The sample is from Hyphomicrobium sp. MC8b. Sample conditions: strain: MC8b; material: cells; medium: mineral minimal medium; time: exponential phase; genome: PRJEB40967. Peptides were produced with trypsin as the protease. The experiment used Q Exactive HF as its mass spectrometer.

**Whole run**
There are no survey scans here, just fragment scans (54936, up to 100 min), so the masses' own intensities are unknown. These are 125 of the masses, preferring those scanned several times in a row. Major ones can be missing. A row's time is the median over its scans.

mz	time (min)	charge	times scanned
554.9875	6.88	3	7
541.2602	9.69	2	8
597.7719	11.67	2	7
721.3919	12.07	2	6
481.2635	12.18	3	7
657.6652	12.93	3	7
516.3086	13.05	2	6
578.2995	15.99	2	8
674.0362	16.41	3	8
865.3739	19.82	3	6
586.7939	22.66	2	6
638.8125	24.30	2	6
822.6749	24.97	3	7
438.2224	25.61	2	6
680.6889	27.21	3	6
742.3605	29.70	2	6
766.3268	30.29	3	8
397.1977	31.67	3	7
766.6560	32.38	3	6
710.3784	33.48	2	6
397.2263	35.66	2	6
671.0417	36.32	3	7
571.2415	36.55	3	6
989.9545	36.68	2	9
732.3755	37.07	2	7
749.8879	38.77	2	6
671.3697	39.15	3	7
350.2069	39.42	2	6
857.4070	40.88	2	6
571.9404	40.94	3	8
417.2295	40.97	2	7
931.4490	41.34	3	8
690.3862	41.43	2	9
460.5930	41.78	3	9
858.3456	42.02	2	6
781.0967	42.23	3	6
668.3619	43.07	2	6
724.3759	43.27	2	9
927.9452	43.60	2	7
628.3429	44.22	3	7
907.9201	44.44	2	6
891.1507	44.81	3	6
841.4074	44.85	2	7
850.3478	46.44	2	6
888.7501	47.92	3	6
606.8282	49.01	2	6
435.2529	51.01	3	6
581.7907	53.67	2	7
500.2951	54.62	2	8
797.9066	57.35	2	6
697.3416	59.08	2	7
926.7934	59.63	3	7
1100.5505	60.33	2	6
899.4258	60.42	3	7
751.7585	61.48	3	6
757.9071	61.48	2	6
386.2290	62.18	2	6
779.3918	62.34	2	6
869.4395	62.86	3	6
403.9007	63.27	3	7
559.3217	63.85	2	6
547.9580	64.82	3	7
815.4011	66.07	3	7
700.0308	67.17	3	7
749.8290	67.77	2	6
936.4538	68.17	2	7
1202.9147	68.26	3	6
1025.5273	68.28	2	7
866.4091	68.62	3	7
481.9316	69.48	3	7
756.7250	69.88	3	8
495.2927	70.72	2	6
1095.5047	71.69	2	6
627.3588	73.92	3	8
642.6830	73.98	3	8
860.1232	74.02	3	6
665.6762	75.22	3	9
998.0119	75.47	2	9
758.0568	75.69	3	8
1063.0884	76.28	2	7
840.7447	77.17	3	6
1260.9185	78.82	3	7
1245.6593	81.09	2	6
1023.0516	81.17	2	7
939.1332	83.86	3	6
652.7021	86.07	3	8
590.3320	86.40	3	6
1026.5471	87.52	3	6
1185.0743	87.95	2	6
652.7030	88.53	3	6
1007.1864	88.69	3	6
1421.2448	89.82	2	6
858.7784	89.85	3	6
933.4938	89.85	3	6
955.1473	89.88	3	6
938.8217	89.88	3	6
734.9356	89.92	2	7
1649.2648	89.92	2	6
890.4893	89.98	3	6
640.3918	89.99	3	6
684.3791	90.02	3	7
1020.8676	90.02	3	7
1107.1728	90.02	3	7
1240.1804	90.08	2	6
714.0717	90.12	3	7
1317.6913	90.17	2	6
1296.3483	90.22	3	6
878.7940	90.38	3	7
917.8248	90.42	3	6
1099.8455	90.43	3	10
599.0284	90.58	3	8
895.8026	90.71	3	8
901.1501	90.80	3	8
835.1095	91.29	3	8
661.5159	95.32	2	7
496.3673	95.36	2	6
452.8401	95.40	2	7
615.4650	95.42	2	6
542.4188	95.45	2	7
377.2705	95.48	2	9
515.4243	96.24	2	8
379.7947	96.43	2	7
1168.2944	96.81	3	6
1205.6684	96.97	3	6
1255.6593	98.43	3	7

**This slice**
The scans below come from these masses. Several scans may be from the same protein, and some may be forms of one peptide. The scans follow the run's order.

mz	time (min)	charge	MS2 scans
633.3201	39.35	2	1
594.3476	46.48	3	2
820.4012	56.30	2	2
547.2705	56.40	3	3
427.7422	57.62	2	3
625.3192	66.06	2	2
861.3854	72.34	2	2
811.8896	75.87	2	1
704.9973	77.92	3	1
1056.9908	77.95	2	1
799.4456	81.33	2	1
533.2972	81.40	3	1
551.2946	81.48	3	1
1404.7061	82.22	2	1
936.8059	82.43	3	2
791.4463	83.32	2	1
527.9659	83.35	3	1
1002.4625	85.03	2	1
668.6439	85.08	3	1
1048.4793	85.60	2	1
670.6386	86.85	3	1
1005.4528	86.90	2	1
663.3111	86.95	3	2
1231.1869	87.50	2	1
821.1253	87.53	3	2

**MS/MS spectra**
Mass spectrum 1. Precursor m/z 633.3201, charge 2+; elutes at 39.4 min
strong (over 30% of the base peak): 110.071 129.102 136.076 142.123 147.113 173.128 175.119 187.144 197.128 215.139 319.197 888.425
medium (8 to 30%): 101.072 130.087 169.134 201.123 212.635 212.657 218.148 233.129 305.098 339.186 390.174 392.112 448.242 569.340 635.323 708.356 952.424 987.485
Potential peptides:
#1 ITVDEM(ox)LETAK: high, 99%
Source protein: Lactate dehydrogenase (SAMN04488557_2639, A0A1I7NLZ1, Hyphomicrobium facile)
Annotated peaks: 129.102: y_1-H2O, 130.087: y_1-NH3, 147.113: y_1, 187.144: a_2, 197.128: b_2-H2O, 201.123: y_2-NH3, 215.139: b_2, 218.148: y_2, 319.197: y_3, 392.112: int. DEM(ox), 448.242: y_4, 708.356: y_6, 888.425: y_8-CH4SO, 952.424: y_8

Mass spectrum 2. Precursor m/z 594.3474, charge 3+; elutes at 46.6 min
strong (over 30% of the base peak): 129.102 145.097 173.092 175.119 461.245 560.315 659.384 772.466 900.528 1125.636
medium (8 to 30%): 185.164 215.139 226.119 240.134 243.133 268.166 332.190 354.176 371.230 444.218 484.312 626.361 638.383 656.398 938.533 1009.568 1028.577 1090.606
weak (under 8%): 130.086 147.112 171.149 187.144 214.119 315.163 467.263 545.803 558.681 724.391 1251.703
Potential peptides:
#1 ATIEKLPQGAIVVNTAR: high, 99%
Source protein: a variant or close relative of Lactate dehydrogenase (SAMN04488557_2639, A0A1I7NLZ1, Hyphomicrobium facile)
Annotated peaks: 145.097: a_2, 173.092: b_2, 175.119: y_1, 187.144: int. TI-CO, 214.119: int. VN, 215.139: int. TI, 226.119: int. PQ, 243.133: int. IE, 268.166: b_3-H2O, 354.176: int. PQGA, 371.230: int. IEK, 444.218: y_4-NH3, 461.245: y_4, 467.263: int. PQGAI, 484.312: int. IEKL, 560.315: y_5, 638.383: b_6-H2O, 656.398: b_6, 659.384: y_6, 772.466: y_7, 900.528: y_9, 938.533: b_9, 1009.568: b_10, 1028.577: y_10, 1125.636: y_11

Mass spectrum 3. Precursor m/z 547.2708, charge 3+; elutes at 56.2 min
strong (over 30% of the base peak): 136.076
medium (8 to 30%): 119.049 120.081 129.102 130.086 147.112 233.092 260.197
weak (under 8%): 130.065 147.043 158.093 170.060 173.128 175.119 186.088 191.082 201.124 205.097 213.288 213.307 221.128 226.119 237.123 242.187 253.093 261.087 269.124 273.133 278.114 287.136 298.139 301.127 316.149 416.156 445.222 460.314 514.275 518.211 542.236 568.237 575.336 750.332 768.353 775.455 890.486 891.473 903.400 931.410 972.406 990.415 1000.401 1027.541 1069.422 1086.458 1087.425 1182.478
Potential peptides:
#1 YNATYHDSLDSLLK: high, 99%
Source protein: Lactate dehydrogenase (SAMN04488557_2639, A0A1I7NLZ1, Hyphomicrobium facile)
Annotated peaks: 129.102: y_1-H2O, 130.086: y_1-NH3, 136.076: immonium Y, 147.112: y_1, 158.093: int. NA-CO, 173.128: int. SL-CO, 186.088: int. NA, 201.124: int. SL, 242.187: y_2-H2O, 253.093: int. HD, 260.197: y_2, 261.087: b_2-NH3, 269.124: int. NAT-H2O, 278.114: b_2, 287.136: int. NAT, 298.139: int. DSL-H2O, 316.149: int. DSL, 416.156: int. YHD, 460.314: y_4, 514.275: y_9(2+), 575.336: y_5, 775.455: y_7, 890.486: y_8, 1027.541: y_9

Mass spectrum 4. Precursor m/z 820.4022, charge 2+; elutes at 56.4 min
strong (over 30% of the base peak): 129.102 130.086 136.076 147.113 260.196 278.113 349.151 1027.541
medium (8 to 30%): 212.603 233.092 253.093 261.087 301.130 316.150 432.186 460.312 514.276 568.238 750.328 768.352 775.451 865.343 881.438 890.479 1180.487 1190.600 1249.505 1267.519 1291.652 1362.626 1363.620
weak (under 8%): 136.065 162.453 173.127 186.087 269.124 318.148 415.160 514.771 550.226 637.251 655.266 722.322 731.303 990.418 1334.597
The same neutral mass as scan 3, in a different charge state and at about the same time. Shared peaks include scan 3's b_2, y_1, y_2, y_4, y_7, y_8, y_9 and y_9(2+).
Potential peptides:
#1 YNATYHDSLDSLLK: high, 99%
Source protein: Lactate dehydrogenase (SAMN04488557_2639, A0A1I7NLZ1, Hyphomicrobium facile)
Annotated peaks: 129.102: y_1-H2O, 130.086: y_1-NH3, 136.076: immonium Y, 147.113: y_1, 186.087: int. NA, 253.093: int. HD, 260.196: y_2, 261.087: b_2-NH3, 278.113: b_2, 301.130: int. YH, 316.150: int. DSL, 349.151: b_3, 432.186: b_4-H2O, 460.312: y_4, 514.276: y_9(2+), 775.451: y_7, 865.343: b_7, 890.479: y_8, 1027.541: y_9, 1180.487: b_10, 1190.600: y_10, 1249.505: b_11-H2O, 1267.519: b_11, 1291.652: y_11

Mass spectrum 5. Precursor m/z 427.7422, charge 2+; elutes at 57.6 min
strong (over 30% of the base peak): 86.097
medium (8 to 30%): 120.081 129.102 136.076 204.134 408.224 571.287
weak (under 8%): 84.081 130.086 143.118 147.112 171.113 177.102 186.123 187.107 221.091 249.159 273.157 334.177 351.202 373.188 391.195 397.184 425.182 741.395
Potential peptides:
#1 LGIYGFGK: high, 99%
Source protein: Lactate dehydrogenase (SAMN04488557_2639, A0A1I7NLZ1, Hyphomicrobium facile)
Annotated peaks: 84.081: immonium K-NH3, 86.097: immonium L/I, 120.081: immonium F, 129.102: y_1-H2O, 130.086: y_1-NH3, 136.076: immonium Y, 143.118: a_2, 147.112: y_1, 171.113: b_2, 186.123: y_2-H2O, 187.107: y_2-NH3, 204.134: y_2, 221.091: int. YG, 334.177: y_3-NH3, 351.202: y_3, 391.195: y_4-NH3, 408.224: y_4, 425.182: int. YGFG, 571.287: y_5, 741.395: y_7

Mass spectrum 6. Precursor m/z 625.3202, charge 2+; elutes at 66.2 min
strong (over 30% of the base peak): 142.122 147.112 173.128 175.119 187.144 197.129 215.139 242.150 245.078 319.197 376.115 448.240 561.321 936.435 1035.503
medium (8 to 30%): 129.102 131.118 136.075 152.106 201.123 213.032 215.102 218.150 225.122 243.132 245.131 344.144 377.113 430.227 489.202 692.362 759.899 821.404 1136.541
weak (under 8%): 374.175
Against scan 1, the neutral mass is about 16.00 Da lighter. Shared peaks include that scan's b_2, y_1, y_2, y_3 and y_4. Moved by the same mass: that scan's y_6 to 692.362, y_8 to 936.435.
Potential peptides:
#1 ITVDEMLETAK: high, 99%
Source protein: Lactate dehydrogenase (SAMN04488557_2639, A0A1I7NLZ1, Hyphomicrobium facile)
Annotated peaks: 129.102: y_1-H2O, 147.112: y_1, 187.144: a_2, 197.129: b_2-H2O, 201.123: y_2-NH3, 215.102: int. VD, 215.139: b_2, 218.150: y_2, 225.122: int. LE-H2O, 243.132: int. LE, 245.078: int. DE, 245.131: int. ML, 319.197: y_3, 344.144: int. VDE, 374.175: int. EML, 376.115: int. DEM, 430.227: y_4-H2O, 448.240: y_4, 489.202: int. DEML, 561.321: y_5, 692.362: y_6, 821.404: y_7, 936.435: y_8, 1035.503: y_9, 1136.541: y_10

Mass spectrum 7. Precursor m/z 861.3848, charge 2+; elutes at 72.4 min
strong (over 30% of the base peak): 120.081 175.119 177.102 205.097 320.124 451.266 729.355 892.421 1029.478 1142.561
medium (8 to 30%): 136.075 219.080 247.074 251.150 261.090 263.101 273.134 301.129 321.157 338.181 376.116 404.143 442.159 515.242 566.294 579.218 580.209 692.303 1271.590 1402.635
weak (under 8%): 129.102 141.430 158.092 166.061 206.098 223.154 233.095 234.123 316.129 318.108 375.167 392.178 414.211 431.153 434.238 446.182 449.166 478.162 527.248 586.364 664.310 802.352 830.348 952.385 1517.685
Potential peptides: none found

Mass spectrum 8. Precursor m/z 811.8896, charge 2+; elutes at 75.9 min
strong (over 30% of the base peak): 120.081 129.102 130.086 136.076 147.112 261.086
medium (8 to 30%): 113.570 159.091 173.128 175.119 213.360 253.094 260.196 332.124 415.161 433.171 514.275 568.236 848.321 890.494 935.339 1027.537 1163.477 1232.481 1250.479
Relative to scan 4, this peptide measures about 17.03 Da lighter. The peaks in common include that scan's y_1, y_2, y_8, y_9 and y_9(2+). Moved by the same mass: that scan's b_2 to 261.086, b_3 to 332.124, b_7 to 848.321, b_10 to 1163.477, b_11 to 1250.479.
Potential peptides:
#1 YN(-nh3)ATYHDSLDSLLK: medium, 75%
Source protein: Lactate dehydrogenase (SAMN04488557_2639, A0A1I7NLZ1, Hyphomicrobium facile), if the peptide is right
Annotated peaks: 129.102: y_1-H2O, 130.086: y_1-NH3, 136.076: immonium Y, 147.112: y_1, 253.094: int. HD, 260.196: y_2, 261.086: b_2, 332.124: b_3, 415.161: b_4-H2O, 433.171: b_4, 514.275: y_9(2+), 848.321: b_7, 890.494: y_8, 935.339: b_8, 1027.537: y_9, 1163.477: b_10, 1232.481: b_11-H2O, 1250.479: b_11

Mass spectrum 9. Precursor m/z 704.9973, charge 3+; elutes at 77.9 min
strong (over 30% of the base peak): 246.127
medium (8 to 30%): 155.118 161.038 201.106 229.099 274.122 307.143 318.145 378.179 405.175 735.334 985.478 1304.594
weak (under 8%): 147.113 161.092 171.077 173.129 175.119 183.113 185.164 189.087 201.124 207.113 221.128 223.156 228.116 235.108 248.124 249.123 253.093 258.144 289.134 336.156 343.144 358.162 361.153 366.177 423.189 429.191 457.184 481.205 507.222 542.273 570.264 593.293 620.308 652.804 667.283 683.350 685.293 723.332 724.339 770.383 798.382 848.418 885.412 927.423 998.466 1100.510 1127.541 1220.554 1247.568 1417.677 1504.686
Potential peptides:
#1 C(cam)ISTFSIGFDHIDLEAC(cam)K: high, 99%
Source protein: Lactate dehydrogenase (SAMN04488557_2639, A0A1I7NLZ1, Hyphomicrobium facile)
Annotated peaks: 147.113: y_1, 161.092: int. ST-CO, 171.077: int. ST-H2O, 173.129: int. IS-CO, 183.113: int. IS-H2O, 189.087: int. ST, 201.124: int. IS, 207.113: int. FS-CO, 221.128: int. TF-CO, 235.108: int. FS, 246.127: a_2, 249.123: int. TF, 253.093: int. DH, 258.144: int. SIG, 274.122: b_2, 289.134: y_2-H2O, 307.143: y_2, 318.145: int. STF-H2O, 336.156: int. STF, 343.144: b_3-H2O, 358.162: int. DLE, 361.153: b_3, 366.177: int. DHI, 378.179: y_3, 423.189: int. STFS, 457.184: int. GFDH, 481.205: int. DHID, 507.222: y_4, 620.308: y_5, 652.804: y_11(2+), 735.334: y_6, 848.418: y_7, 985.478: y_8, 1100.510: y_9, 1247.568: y_10, 1304.594: y_11, 1417.677: y_12

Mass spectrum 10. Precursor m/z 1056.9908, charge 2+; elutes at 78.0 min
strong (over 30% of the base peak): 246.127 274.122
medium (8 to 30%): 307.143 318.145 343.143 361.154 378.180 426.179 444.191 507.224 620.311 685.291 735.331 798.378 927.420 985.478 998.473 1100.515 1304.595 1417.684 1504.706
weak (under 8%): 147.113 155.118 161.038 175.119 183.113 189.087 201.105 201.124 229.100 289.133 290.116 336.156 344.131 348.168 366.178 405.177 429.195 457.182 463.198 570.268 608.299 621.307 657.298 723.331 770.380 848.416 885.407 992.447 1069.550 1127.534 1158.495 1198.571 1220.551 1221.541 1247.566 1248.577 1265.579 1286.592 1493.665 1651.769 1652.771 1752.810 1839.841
Same neutral mass as scan 9, in a different charge state and at about the same time. Shared peaks include scan 9's y_5, y_6, y_7, y_8, y_9, y_10, y_11 and y_12.
Potential peptides:
#1 C(cam)ISTFSIGFDHIDLEAC(cam)K: high, 99%
Source protein: Lactate dehydrogenase (SAMN04488557_2639, A0A1I7NLZ1, Hyphomicrobium facile)
Annotated peaks: 147.113: y_1, 183.113: int. IS-H2O, 189.087: int. ST, 201.124: int. IS, 246.127: a_2, 274.122: b_2, 289.133: y_2-H2O, 290.116: y_2-NH3, 307.143: y_2, 318.145: int. STF-H2O, 336.156: int. STF, 343.143: b_3-H2O, 361.154: b_3, 366.178: int. DHI, 378.180: y_3, 429.195: int. DLEA, 444.191: b_4-H2O, 457.182: int. GFDH, 507.224: y_4, 620.311: y_5, 735.331: y_6, 848.416: y_7, 985.478: y_8, 1100.515: y_9, 1247.566: y_10, 1248.577: y_10 13C, 1265.579: b_11, 1286.592: y_11-H2O, 1304.595: y_11, 1417.684: y_12, 1493.665: b_13, 1504.706: y_13, 1651.769: y_14, 1652.771: y_14 13C, 1752.810: y_15, 1839.841: y_16

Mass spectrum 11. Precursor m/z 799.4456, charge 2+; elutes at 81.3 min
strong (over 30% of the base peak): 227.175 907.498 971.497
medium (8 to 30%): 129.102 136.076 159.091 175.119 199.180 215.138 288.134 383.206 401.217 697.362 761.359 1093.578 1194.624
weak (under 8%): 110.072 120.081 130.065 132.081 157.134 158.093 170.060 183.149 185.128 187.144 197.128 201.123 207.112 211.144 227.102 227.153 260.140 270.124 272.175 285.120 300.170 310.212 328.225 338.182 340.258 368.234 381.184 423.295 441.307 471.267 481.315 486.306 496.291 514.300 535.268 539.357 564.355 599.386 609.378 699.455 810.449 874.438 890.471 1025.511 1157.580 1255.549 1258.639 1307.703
Potential peptides:
#1 ILITWPLPEAAM(ox)AR: high, 99%
Source protein: Lactate dehydrogenase (SAMN04488557_2639, A0A1I7NLZ1, Hyphomicrobium facile)
Annotated peaks: 158.093: y_1-NH3, 159.091: immonium W, 175.119: y_1, 199.180: a_2, 227.175: b_2, 310.212: int. LIT-H2O, 328.225: int. LIT, 340.258: b_3, 381.184: y_7(2+), 383.206: int. ITW-H2O, 401.217: int. ITW, 423.295: b_4-H2O, 441.307: b_4, 471.267: y_5-CH4SO, 514.300: int. LITW, 535.268: y_5, 609.378: b_5-H2O, 697.362: y_7-CH4SO, 761.359: y_7, 810.449: y_8-CH4SO, 874.438: y_8, 907.498: y_9-CH4SO, 971.497: y_9, 1093.578: y_10-CH4SO, 1157.580: y_10, 1194.624: y_11-CH4SO, 1307.703: y_12-CH4SO

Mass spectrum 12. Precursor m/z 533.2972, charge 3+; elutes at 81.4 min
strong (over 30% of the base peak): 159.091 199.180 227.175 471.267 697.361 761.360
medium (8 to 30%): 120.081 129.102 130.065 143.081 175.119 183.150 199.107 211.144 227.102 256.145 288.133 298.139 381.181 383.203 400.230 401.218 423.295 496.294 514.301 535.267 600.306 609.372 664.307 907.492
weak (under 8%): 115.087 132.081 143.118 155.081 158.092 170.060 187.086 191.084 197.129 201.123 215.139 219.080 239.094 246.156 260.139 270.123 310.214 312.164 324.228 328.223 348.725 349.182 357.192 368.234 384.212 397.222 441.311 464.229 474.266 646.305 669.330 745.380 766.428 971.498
The same neutral mass as scan 11, at another charge and at about the same time. Shared peaks include scan 11's b_2, b_4, y_1, y_5, y_7, y_7(2+) and y_9.
Potential peptides:
#1 ILITWPLPEAAM(ox)AR: high, 98%
Source protein: Lactate dehydrogenase (SAMN04488557_2639, A0A1I7NLZ1, Hyphomicrobium facile)
Annotated peaks: 158.092: y_1-NH3, 159.091: immonium W, 175.119: y_1, 199.180: a_2, 227.175: b_2, 246.156: y_2, 298.139: int. PEA, 310.214: int. LIT-H2O, 328.223: int. LIT, 381.181: y_7(2+), 397.222: int. WPL, 400.230: y_4-CH4SO, 401.218: int. ITW, 423.295: b_4-H2O, 441.311: b_4, 464.229: y_4, 471.267: y_5-CH4SO, 514.301: int. LITW, 535.267: y_5, 600.306: y_6-CH4SO, 609.372: b_5-H2O, 646.305: y_6-H2O, 664.307: y_6, 697.361: y_7-CH4SO, 761.360: y_7, 971.498: y_9

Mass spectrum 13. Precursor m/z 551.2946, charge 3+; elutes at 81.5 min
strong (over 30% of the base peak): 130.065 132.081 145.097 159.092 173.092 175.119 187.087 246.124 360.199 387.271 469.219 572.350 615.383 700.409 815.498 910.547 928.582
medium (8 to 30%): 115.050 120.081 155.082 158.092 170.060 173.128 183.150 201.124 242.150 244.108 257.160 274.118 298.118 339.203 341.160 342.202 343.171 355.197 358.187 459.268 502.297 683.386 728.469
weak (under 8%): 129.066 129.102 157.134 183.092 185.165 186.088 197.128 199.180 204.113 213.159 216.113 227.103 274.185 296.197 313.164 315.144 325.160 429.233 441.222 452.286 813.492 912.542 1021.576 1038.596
Potential peptides:
#1 SWPGWQPLQLVGQR: high, 98%
Source protein: Lactate dehydrogenase (SAMN04488557_2639, A0A1I7NLZ1, Hyphomicrobium facile)
Annotated peaks: 158.092: y_1-NH3, 159.092: immonium W, 175.119: y_1, 246.124: a_2, 274.118: b_2, 339.203: int. QPL, 341.160: int. WPG, 360.199: y_3, 452.286: int. PLQL, 459.268: y_4, 469.219: int. PGWQ, 572.350: y_5, 683.386: y_6-NH3, 700.409: y_6, 813.492: y_7, 910.547: y_8, 1021.576: y_9-NH3, 1038.596: y_9

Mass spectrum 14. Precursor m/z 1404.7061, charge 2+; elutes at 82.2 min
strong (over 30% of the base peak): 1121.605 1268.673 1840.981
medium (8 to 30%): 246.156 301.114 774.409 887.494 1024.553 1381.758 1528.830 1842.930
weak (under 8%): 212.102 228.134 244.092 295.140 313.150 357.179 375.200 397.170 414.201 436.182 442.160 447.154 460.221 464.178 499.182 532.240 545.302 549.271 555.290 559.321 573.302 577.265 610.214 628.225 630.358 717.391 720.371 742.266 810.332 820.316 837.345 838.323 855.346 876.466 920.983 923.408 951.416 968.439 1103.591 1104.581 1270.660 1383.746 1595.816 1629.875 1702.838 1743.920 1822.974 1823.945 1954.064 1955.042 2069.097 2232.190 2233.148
Potential peptides:
#1 INEGYYDLPNTFLFPHLGSAAIEAR: high, 99%
Source protein: Lactate dehydrogenase (SAMN04488557_2639, A0A1I7NLZ1, Hyphomicrobium facile)
Annotated peaks: 212.102: int. PN, 228.134: b_2, 244.092: int. NE, 246.156: y_2, 295.140: int. PNT-H2O, 301.114: int. NEG, 313.150: int. PNT, 357.179: b_3, 375.200: y_3, 397.170: b_4-NH3, 414.201: b_4, 442.160: int. YYD, 460.221: int. PNTF, 464.178: int. NEGY, 499.182: int. GYYD, 549.271: a_5, 559.321: y_5, 573.302: int. PNTFL, 577.265: b_5, 630.358: y_6, 717.391: y_7, 720.371: int. PNTFLF, 774.409: y_8, 837.345: b_7-H2O, 838.323: b_7-NH3, 855.346: b_7, 887.494: y_9, 920.983: y_17(2+), 951.416: b_8-NH3, 968.439: b_8, 1024.553: y_10, 1103.591: y_11-H2O, 1104.581: y_11-NH3, 1121.605: y_11, 1268.673: y_12, 1381.758: y_13, 1528.830: y_14, 1629.875: y_15, 1743.920: y_16, 1822.974: y_17-H2O, 1823.945: y_17-NH3, 1840.981: y_17, 1954.064: y_18, 2069.097: y_19

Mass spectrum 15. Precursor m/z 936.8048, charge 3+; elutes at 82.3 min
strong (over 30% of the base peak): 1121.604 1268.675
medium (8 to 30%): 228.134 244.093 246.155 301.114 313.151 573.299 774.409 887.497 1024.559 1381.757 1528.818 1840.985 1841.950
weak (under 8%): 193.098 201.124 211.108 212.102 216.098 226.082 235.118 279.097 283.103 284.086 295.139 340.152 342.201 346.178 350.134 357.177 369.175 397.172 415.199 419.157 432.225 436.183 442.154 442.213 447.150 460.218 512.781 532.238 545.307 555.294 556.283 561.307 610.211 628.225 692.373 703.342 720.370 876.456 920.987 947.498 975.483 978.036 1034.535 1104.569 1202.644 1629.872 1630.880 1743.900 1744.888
The same neutral mass as scan 14, in a different charge state and at about the same time. Recurring here: scan 14's y_11, y_12, y_13, y_14, y_15, y_16, y_17 and y_17(2+).
Potential peptides:
#1 INEGYYDLPNTFLFPHLGSAAIEAR: high, 99%
Source protein: Lactate dehydrogenase (SAMN04488557_2639, A0A1I7NLZ1, Hyphomicrobium facile)
Annotated peaks: 211.108: b_2-NH3, 212.102: int. PN, 216.098: int. NT, 226.082: int. NE-H2O, 228.134: b_2, 235.118: int. PH, 244.093: int. NE, 246.155: y_2, 279.097: int. YD, 283.103: int. NEG-H2O, 295.139: int. PNT-H2O, 301.114: int. NEG, 313.151: int. PNT, 340.152: b_3-NH3, 350.134: int. EGY, 357.177: b_3, 397.172: b_4-NH3, 460.218: int. PNTF, 512.781: y_10(2+), 561.307: y_11(2+), 573.299: int. PNTFL, 720.370: int. PNTFLF, 774.409: y_8, 887.497: y_9, 920.987: y_17(2+), 1024.559: y_10, 1104.569: y_11-NH3, 1121.604: y_11, 1268.675: y_12, 1381.757: y_13, 1528.818: y_14, 1629.872: y_15, 1630.880: y_15 13C, 1743.900: y_16, 1744.888: y_16 13C, 1840.985: y_17

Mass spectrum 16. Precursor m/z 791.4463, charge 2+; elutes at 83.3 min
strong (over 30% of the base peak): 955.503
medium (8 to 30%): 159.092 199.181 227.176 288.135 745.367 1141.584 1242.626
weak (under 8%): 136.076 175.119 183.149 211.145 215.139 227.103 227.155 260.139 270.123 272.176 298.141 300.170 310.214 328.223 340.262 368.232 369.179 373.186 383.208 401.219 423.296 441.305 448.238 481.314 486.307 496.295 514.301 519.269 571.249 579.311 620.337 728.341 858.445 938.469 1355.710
Against scan 12, this peptide measures about 15.99 Da lighter. The peaks in common include scan 12's b_2, b_4 and y_1. Shifted by that mass, divided by the ion's charge: that scan's y_4 to 448.238, y_5 to 519.269, y_7 to 745.367, y_7(2+) to 373.186, y_9 to 955.503.
Potential peptides:
#1 ILITWPLPEAAMAR: high, 99%
Source protein: Lactate dehydrogenase (SAMN04488557_2639, A0A1I7NLZ1, Hyphomicrobium facile)
Annotated peaks: 159.092: immonium W, 175.119: y_1, 183.149: int. PL-CO, 199.181: a_2, 211.145: int. PL, 215.139: int. IT, 227.103: int. PE, 227.176: b_2, 260.139: int. TW-CO, 270.123: int. TW-H2O, 288.135: int. TW, 298.141: int. PEA, 310.214: int. LIT-H2O, 328.223: int. LIT, 340.262: b_3, 369.179: int. PEAA, 373.186: y_7(2+), 383.208: int. ITW-H2O, 401.219: int. ITW, 423.296: b_4-H2O, 441.305: b_4, 448.238: y_4, 514.301: int. LITW, 519.269: y_5, 579.311: int. PLPEAA, 728.341: y_7-NH3, 745.367: y_7, 858.445: y_8, 938.469: y_9-NH3, 955.503: y_9, 1141.584: y_10, 1242.626: y_11, 1355.710: y_12

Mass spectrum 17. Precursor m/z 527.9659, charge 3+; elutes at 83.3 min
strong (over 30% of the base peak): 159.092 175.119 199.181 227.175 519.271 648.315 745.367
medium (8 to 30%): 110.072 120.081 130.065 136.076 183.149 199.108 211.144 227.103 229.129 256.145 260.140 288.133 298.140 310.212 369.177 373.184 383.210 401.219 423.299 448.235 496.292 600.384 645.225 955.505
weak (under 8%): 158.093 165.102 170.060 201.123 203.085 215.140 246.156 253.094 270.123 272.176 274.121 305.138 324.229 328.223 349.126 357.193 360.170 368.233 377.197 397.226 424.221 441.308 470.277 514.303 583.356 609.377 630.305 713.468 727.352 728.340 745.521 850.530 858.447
The same neutral mass as scan 16, at another charge and at about the same time. Recurring here: that scan's b_4, y_1, y_4, y_5, y_7, y_7(2+), y_8 and y_9.
Potential peptides:
#1 ILITWPLPEAAMAR: high, 98%
Source protein: Lactate dehydrogenase (SAMN04488557_2639, A0A1I7NLZ1, Hyphomicrobium facile)
Annotated peaks: 158.093: y_1-NH3, 159.092: immonium W, 175.119: y_1, 183.149: int. PL-CO, 199.108: int. PE-CO, 199.181: a_2, 203.085: int. AM, 211.144: int. PL, 215.140: int. IT, 227.103: int. PE, 227.175: b_2, 229.129: y_2-NH3, 246.156: y_2, 260.140: y_5(2+), 270.123: int. TW-H2O, 274.121: int. AAM, 288.133: int. TW, 298.140: int. PEA, 310.212: int. LIT-H2O, 328.223: int. LIT, 360.170: y_3-NH3, 369.177: int. PEAA, 373.184: y_7(2+), 377.197: y_3, 383.210: int. ITW-H2O, 397.226: int. WPL, 401.219: int. ITW, 423.299: b_4-H2O, 441.308: b_4, 448.235: y_4, 514.303: int. LITW, 519.271: y_5, 609.377: b_5-H2O, 630.305: y_6-H2O, 648.315: y_6, 727.352: y_7-H2O, 728.340: y_7-NH3, 745.367: y_7, 858.447: y_8, 955.505: y_9

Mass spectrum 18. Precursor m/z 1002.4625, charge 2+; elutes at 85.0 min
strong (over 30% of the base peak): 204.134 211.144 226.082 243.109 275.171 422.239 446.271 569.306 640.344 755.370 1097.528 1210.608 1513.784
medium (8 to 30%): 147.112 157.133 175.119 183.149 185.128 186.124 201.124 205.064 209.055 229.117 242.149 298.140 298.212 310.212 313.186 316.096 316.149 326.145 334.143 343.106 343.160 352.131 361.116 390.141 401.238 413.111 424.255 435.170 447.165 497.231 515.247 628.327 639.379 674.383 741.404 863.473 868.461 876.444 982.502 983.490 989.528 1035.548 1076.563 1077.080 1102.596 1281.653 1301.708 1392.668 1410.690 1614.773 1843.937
Potential peptides:
#1 NQM(ox)GFEALDNIDAFFAGK: high, 99%
Source protein: Lactate dehydrogenase (SAMN04488557_2639, A0A1I7NLZ1, Hyphomicrobium facile)
Annotated peaks: 147.112: y_1, 157.133: int. AL-CO, 185.128: int. AL, 186.124: y_2-H2O, 201.124: int. LD-CO, 204.134: y_2, 205.064: int. M(ox)G, 226.082: b_2-NH3, 229.117: int. LD, 243.109: b_2, 275.171: y_3, 326.145: b_3-CH4SO, 343.160: int. LDN, 352.131: int. M(ox)GF, 390.141: b_3, 422.239: y_4, 447.165: b_4, 569.306: y_5, 640.344: y_6, 755.370: y_7, 868.461: y_8, 982.502: y_9, 1097.528: y_10, 1210.608: y_11, 1281.653: y_12, 1392.668: y_13-H2O, 1410.690: y_13, 1614.773: y_15

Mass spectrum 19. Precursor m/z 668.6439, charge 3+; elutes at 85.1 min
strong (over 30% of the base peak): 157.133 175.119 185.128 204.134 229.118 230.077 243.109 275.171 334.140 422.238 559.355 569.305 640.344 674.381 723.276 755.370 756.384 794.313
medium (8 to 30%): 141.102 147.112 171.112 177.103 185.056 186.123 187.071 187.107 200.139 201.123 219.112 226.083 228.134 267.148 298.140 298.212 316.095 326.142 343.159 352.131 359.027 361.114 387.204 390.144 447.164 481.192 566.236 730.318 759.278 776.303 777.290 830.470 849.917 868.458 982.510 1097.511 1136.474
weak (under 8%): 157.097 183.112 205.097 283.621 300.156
Same neutral mass as scan 18, in a different charge state and at about the same time. Recurring here: that scan's y_1, y_2, y_3, y_4, y_5, y_6, y_7 and y_8.
Potential peptides:
#1 NQM(ox)GFEALDNIDAFFAGK: high, 99%
Source protein: Lactate dehydrogenase (SAMN04488557_2639, A0A1I7NLZ1, Hyphomicrobium facile)
Annotated peaks: 147.112: y_1, 157.133: int. AL-CO, 177.103: int. GF-CO, 185.128: int. AL, 186.123: y_2-H2O, 187.071: int. DA, 187.107: y_2-NH3, 200.139: int. NI-CO, 201.123: int. LD-CO, 204.134: y_2, 205.097: int. GF, 219.112: int. AF, 226.083: b_2-NH3, 228.134: int. NI, 229.118: int. LD, 230.077: int. DN, 243.109: b_2, 275.171: y_3, 300.156: int. ALD, 334.140: int. GFE, 343.159: int. LDN, 352.131: int. M(ox)GF, 390.144: b_3, 422.238: y_4, 447.164: b_4, 569.305: y_5, 640.344: y_6, 723.276: b_6, 730.318: b_7-CH4SO, 755.370: y_7, 776.303: b_7-H2O, 777.290: b_7-NH3, 794.313: b_7, 868.458: y_8, 1136.474: b_10

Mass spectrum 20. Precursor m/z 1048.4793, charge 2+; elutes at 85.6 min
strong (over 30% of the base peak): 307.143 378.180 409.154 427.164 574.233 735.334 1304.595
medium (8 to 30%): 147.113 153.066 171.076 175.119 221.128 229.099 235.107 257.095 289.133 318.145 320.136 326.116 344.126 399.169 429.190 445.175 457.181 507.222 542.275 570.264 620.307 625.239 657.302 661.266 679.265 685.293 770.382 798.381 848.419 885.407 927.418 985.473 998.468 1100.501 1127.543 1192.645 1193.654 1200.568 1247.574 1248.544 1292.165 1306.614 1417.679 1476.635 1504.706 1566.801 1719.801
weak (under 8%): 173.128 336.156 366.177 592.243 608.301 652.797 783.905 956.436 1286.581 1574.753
Relative to scan 10, this peptide measures about 17.02 Da lighter. The peaks in common include that scan's y_6, y_7, y_8, y_9, y_10, y_11, y_12 and y_13. Moved by the same mass: scan 10's b_2 to 257.095, b_3 to 344.126, b_11 to 1248.544, b_13 to 1476.635.
Potential peptides:
#1 C(pyrocam)ISTFSIGFDHIDLEAC(cam)K: medium, 75%
Source protein: Lactate dehydrogenase (SAMN04488557_2639, A0A1I7NLZ1, Hyphomicrobium facile), if the peptide is right
Annotated peaks: 147.113: y_1, 229.099: a_2, 235.107: int. FS, 257.095: b_2, 289.133: y_2-H2O, 307.143: y_2, 318.145: int. STF-H2O, 326.116: b_3-H2O, 336.156: int. STF, 344.126: b_3, 366.177: int. DHI, 378.180: y_3, 427.164: b_4-H2O, 445.175: b_4, 457.181: int. GFDH, 507.222: y_4, 574.233: b_5-H2O, 592.243: b_5, 620.307: y_5, 652.797: y_11(2+), 661.266: b_6-H2O, 735.334: y_6, 848.419: y_7, 985.473: y_8, 1100.501: y_9, 1247.574: y_10, 1248.544: b_11, 1286.581: y_11-H2O, 1304.595: y_11, 1417.679: y_12, 1476.635: b_13, 1504.706: y_13

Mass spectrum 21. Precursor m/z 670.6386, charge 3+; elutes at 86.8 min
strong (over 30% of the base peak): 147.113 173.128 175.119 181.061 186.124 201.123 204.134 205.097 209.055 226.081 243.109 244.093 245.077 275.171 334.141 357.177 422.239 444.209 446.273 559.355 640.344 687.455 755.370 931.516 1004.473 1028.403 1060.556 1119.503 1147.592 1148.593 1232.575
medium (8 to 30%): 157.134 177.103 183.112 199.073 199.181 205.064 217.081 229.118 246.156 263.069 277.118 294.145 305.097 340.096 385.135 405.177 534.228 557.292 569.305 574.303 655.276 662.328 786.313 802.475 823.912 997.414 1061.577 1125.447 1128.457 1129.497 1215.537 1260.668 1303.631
Compared with scan 18, the neutral mass is about 5.98 Da heavier. Shared peaks include scan 18's b_2, y_1, y_2, y_3, y_4, y_5, y_6 and y_7.
Potential peptides:
#1 NQMGFEALDNIDAFFAGK and a sodium ion in place of a proton (+21.982 Da), position not fixed by the fragments: fairly high, 90%
Source protein: Lactate dehydrogenase (SAMN04488557_2639, A0A1I7NLZ1, Hyphomicrobium facile)
Annotated peaks: 147.113: y_1, 186.124: y_2-H2O, 204.134: y_2, 226.081: b_2-NH3, 243.109: b_2, 275.171: y_3, 334.141: int. GFE, 405.177: int. GFEA, 422.239: y_4, 569.305: y_5, 640.344: y_6, 755.370: y_7, 1028.403: b_9, 1119.503: y_10, 1232.575: y_11, 1303.631: y_12

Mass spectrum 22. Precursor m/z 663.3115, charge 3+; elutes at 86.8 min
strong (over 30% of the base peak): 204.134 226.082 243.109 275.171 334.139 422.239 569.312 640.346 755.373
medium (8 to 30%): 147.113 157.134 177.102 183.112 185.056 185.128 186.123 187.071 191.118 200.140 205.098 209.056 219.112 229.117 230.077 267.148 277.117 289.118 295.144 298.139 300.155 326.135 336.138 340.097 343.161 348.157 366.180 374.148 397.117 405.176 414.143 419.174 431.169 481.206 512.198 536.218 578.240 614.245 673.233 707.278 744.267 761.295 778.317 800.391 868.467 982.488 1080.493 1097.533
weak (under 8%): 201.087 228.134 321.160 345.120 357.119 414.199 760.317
Compared with scan 19, this peptide measures about 16.00 Da lighter. Recurring here: scan 19's y_1, y_2, y_3, y_4, y_5, y_6, y_7 and y_8. Moved by the same mass: that scan's b_3 to 374.148, b_4 to 431.169, b_6 to 707.278, b_7 to 778.317.
Potential peptides:
#1 NQMGFEALDNIDAFFAGK: high, 99%
Source protein: Lactate dehydrogenase (SAMN04488557_2639, A0A1I7NLZ1, Hyphomicrobium facile)
Annotated peaks: 147.113: y_1, 157.134: int. AL-CO, 177.102: int. GF-CO, 185.128: int. AL, 186.123: y_2-H2O, 187.071: int. DA, 191.118: int. AF-CO, 200.140: int. NI-CO, 201.087: int. EA, 204.134: y_2, 205.098: int. GF, 219.112: int. AF, 226.082: b_2-NH3, 228.134: int. NI, 229.117: int. LD, 230.077: int. DN, 243.109: b_2, 267.148: int. FF-CO, 275.171: y_3, 277.117: int. FE, 295.144: int. FF, 300.155: int. ALD, 334.139: int. GFE, 336.138: int. MGF, 343.161: int. LDN, 348.157: int. FEA, 357.119: b_3-NH3, 366.180: int. AFF, 374.148: b_3, 405.176: int. GFEA, 414.143: b_4-NH3, 414.199: int. ALDN, 422.239: y_4, 431.169: b_4, 481.206: int. DAFF, 569.312: y_5, 578.240: b_5, 640.346: y_6, 707.278: b_6, 755.373: y_7, 760.317: b_7-H2O, 761.295: b_7-NH3, 778.317: b_7, 868.467: y_8, 982.488: y_9, 1080.493: y_10-NH3, 1097.533: y_10

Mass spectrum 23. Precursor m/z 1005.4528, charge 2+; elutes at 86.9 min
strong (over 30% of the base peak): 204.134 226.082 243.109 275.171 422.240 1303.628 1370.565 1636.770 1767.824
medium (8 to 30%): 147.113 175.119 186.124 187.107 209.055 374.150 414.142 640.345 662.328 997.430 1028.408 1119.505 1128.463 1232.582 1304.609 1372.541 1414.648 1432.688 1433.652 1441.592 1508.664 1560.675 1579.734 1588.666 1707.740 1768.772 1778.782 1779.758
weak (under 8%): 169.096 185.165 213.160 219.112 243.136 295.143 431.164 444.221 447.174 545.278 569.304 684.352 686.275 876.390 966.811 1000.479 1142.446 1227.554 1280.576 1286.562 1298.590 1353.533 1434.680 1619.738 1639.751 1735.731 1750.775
Same neutral mass as scan 21, in a different charge state and at about the same time. The peaks in common include scan 21's y_2, y_3, y_4, y_5, y_6, y_10, y_11 and y_12.
Potential peptides:
#1 NQMGFEALDNIDAFFAGK and a sodium ion in place of a proton (+21.982 Da), position not fixed by the fragments: fairly high, 90%
Source protein: Lactate dehydrogenase (SAMN04488557_2639, A0A1I7NLZ1, Hyphomicrobium facile)
Annotated peaks: 147.113: y_1, 186.124: y_2-H2O, 187.107: y_2-NH3, 204.134: y_2, 219.112: int. AF, 226.082: b_2-NH3, 243.109: b_2, 275.171: y_3, 295.143: int. FF, 374.150: b_3, 414.142: b_4-NH3, 422.240: y_4, 431.164: b_4, 569.304: y_5, 640.345: y_6, 1028.408: b_9, 1119.505: y_10, 1142.446: b_10, 1232.582: y_11, 1303.628: y_12, 1353.533: b_12-NH3, 1370.565: b_12, 1414.648: y_13-H2O, 1432.688: y_13, 1441.592: b_13, 1560.675: a_14, 1579.734: y_14, 1588.666: b_14, 1619.738: y_15-NH3, 1636.770: y_15, 1707.740: a_15, 1735.731: b_15, 1750.775: y_16-NH3, 1767.824: y_16

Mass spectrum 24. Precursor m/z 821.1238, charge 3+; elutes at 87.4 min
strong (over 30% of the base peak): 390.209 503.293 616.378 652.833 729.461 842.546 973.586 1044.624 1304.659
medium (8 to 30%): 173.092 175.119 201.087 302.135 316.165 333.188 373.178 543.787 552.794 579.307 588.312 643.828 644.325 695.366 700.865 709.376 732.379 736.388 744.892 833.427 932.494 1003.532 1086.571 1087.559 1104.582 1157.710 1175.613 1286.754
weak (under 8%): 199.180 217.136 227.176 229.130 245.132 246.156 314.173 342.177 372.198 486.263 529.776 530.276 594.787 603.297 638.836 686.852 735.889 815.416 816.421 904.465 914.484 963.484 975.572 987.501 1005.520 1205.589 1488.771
Potential peptides:
#1 VGNAPHGVTVATAEIAMLLLLGSAR: high, 99%
Source protein: Lactate dehydrogenase (SAMN04488557_2639, A0A1I7NLZ1, Hyphomicrobium facile)
Annotated peaks: 173.092: int. AT, 175.119: y_1, 199.180: int. LL-CO, 201.087: int. AE, 217.136: int. ML-CO, 227.176: int. LL, 229.130: y_2-NH3, 245.132: int. ML, 246.156: y_2, 302.135: int. TAE, 314.173: int. AEI, 316.165: y_3-NH3, 333.188: y_3, 342.177: b_4, 372.198: y_4-H2O, 390.209: y_4, 486.263: y_5-NH3, 503.293: y_5, 543.787: b_12-H2O(2+), 552.794: b_12(2+), 579.307: b_13-H2O(2+), 588.312: b_13(2+), 616.378: y_6, 643.828: b_14-H2O(2+), 644.325: b_14-NH3(2+), 652.833: b_14(2+), 700.865: b_15-NH3(2+), 709.376: b_15(2+), 729.461: y_7, 732.379: b_8, 735.889: b_16-H2O(2+), 736.388: b_16-NH3(2+), 744.892: b_16(2+), 815.416: b_9-H2O, 833.427: b_9, 842.546: y_8, 914.484: b_10-H2O, 932.494: b_10, 973.586: y_9, 1003.532: b_11, 1044.624: y_10, 1086.571: b_12-H2O, 1087.559: b_12-NH3, 1104.582: b_12, 1157.710: y_11, 1175.613: b_13, 1286.754: y_12, 1304.659: b_14, 1488.771: b_16

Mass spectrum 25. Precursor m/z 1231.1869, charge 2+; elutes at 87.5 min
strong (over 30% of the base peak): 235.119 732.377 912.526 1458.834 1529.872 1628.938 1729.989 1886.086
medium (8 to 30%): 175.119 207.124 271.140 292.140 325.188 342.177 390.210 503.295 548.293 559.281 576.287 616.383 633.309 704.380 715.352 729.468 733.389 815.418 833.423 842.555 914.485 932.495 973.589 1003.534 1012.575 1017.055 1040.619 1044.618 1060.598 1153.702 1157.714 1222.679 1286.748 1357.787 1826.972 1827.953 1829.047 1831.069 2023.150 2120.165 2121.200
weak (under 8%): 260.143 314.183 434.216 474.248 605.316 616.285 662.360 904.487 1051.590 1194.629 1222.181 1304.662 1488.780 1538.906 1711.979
The same neutral mass as scan 24, at another charge and at about the same time. The peaks in common include scan 24's y_5, y_6, y_7, y_8, y_9, y_10, y_11 and y_12.
Potential peptides:
#1 VGNAPHGVTVATAEIAMLLLLGSAR: high, 99%
Source protein: Lactate dehydrogenase (SAMN04488557_2639, A0A1I7NLZ1, Hyphomicrobium facile)
Annotated peaks: 175.119: y_1, 207.124: int. PH-CO, 235.119: int. PH, 271.140: b_3, 292.140: int. PHG, 314.183: a_4, 342.177: b_4, 390.210: y_4, 503.295: y_5, 548.293: a_6, 576.287: b_6, 605.316: a_7, 616.285: b_7-NH3, 616.383: y_6, 633.309: b_7, 704.380: a_8, 715.352: b_8-NH3, 729.468: y_7, 732.377: b_8, 815.418: b_9-H2O, 833.423: b_9, 842.555: y_8, 914.485: b_10-H2O, 932.495: b_10, 973.589: y_9, 1003.534: b_11, 1044.618: y_10, 1051.590: y_21-H2O(2+), 1060.598: y_21(2+), 1157.714: y_11, 1222.181: parent-H2O(2+), 1222.679: parent-NH3(2+), 1286.748: y_12, 1304.662: b_14, 1357.787: y_13, 1458.834: y_14, 1488.780: b_16, 1529.872: y_15, 1628.938: y_16, 1711.979: y_17-H2O, 1729.989: y_17, 1827.953: b_19-H2O, 1829.047: y_18, 1886.086: y_19, 2023.150: y_20, 2120.165: y_21

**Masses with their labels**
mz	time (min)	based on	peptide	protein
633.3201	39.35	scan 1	ITVDEM(ox)LETAK	Lactate dehydrogenase (A0A1I7NLZ1)
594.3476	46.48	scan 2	ATIEKLPQGAIVVNTAR	a variant or close relative of Lactate dehydrogenase (A0A1I7NLZ1)
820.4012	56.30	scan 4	YNATYHDSLDSLLK	Lactate dehydrogenase (A0A1I7NLZ1)
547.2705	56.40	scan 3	YNATYHDSLDSLLK	Lactate dehydrogenase (A0A1I7NLZ1)
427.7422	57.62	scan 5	LGIYGFGK	Lactate dehydrogenase (A0A1I7NLZ1)
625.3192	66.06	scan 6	ITVDEMLETAK	Lactate dehydrogenase (A0A1I7NLZ1)
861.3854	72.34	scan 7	unknown	-
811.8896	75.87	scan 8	YN(-nh3)ATYHDSLDSLLK (uncertain)	Lactate dehydrogenase (A0A1I7NLZ1), if the peptide is right
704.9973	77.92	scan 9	C(cam)ISTFSIGFDHIDLEAC(cam)K	Lactate dehydrogenase (A0A1I7NLZ1)
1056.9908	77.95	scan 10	C(cam)ISTFSIGFDHIDLEAC(cam)K	Lactate dehydrogenase (A0A1I7NLZ1)
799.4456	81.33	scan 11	ILITWPLPEAAM(ox)AR	Lactate dehydrogenase (A0A1I7NLZ1)
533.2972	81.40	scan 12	ILITWPLPEAAM(ox)AR	Lactate dehydrogenase (A0A1I7NLZ1)
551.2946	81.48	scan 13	SWPGWQPLQLVGQR	Lactate dehydrogenase (A0A1I7NLZ1)
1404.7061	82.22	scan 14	INEGYYDLPNTFLFPHLGSAAIEAR	Lactate dehydrogenase (A0A1I7NLZ1)
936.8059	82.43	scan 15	INEGYYDLPNTFLFPHLGSAAIEAR	Lactate dehydrogenase (A0A1I7NLZ1)
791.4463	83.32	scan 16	ILITWPLPEAAMAR	Lactate dehydrogenase (A0A1I7NLZ1)
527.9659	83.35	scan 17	ILITWPLPEAAMAR	Lactate dehydrogenase (A0A1I7NLZ1)
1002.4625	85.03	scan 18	NQM(ox)GFEALDNIDAFFAGK	Lactate dehydrogenase (A0A1I7NLZ1)
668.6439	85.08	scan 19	NQM(ox)GFEALDNIDAFFAGK	Lactate dehydrogenase (A0A1I7NLZ1)
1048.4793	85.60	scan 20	C(pyrocam)ISTFSIGFDHIDLEAC(cam)K (uncertain)	Lactate dehydrogenase (A0A1I7NLZ1), if the peptide is right
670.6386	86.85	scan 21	NQMGFEALDNIDAFFAGK and a sodium ion in place of a proton (+21.982 Da), position not fixed by the fragments	Lactate dehydrogenase (A0A1I7NLZ1)
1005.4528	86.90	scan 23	NQMGFEALDNIDAFFAGK + a sodium ion in place of a proton (+21.982 Da) (site open)	Lactate dehydrogenase (A0A1I7NLZ1)
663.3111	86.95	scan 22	NQMGFEALDNIDAFFAGK	Lactate dehydrogenase (A0A1I7NLZ1)
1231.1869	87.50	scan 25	VGNAPHGVTVATAEIAMLLLLGSAR	Lactate dehydrogenase (A0A1I7NLZ1)
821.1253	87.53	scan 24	VGNAPHGVTVATAEIAMLLLLGSAR	Lactate dehydrogenase (A0A1I7NLZ1)

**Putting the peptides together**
- Scans 1, 2, 3, 4, 5, 6, 9, 10, 11, 12, 13, 14, 15, 16, 17, 18, 19, 21, 22, 23, 24 and 25: 10 peptides of Lactate dehydrogenase (SAMN04488557_2639, A0A1I7NLZ1, Hyphomicrobium facile) or of its close relatives. Scans 8 and 20 may belong here too.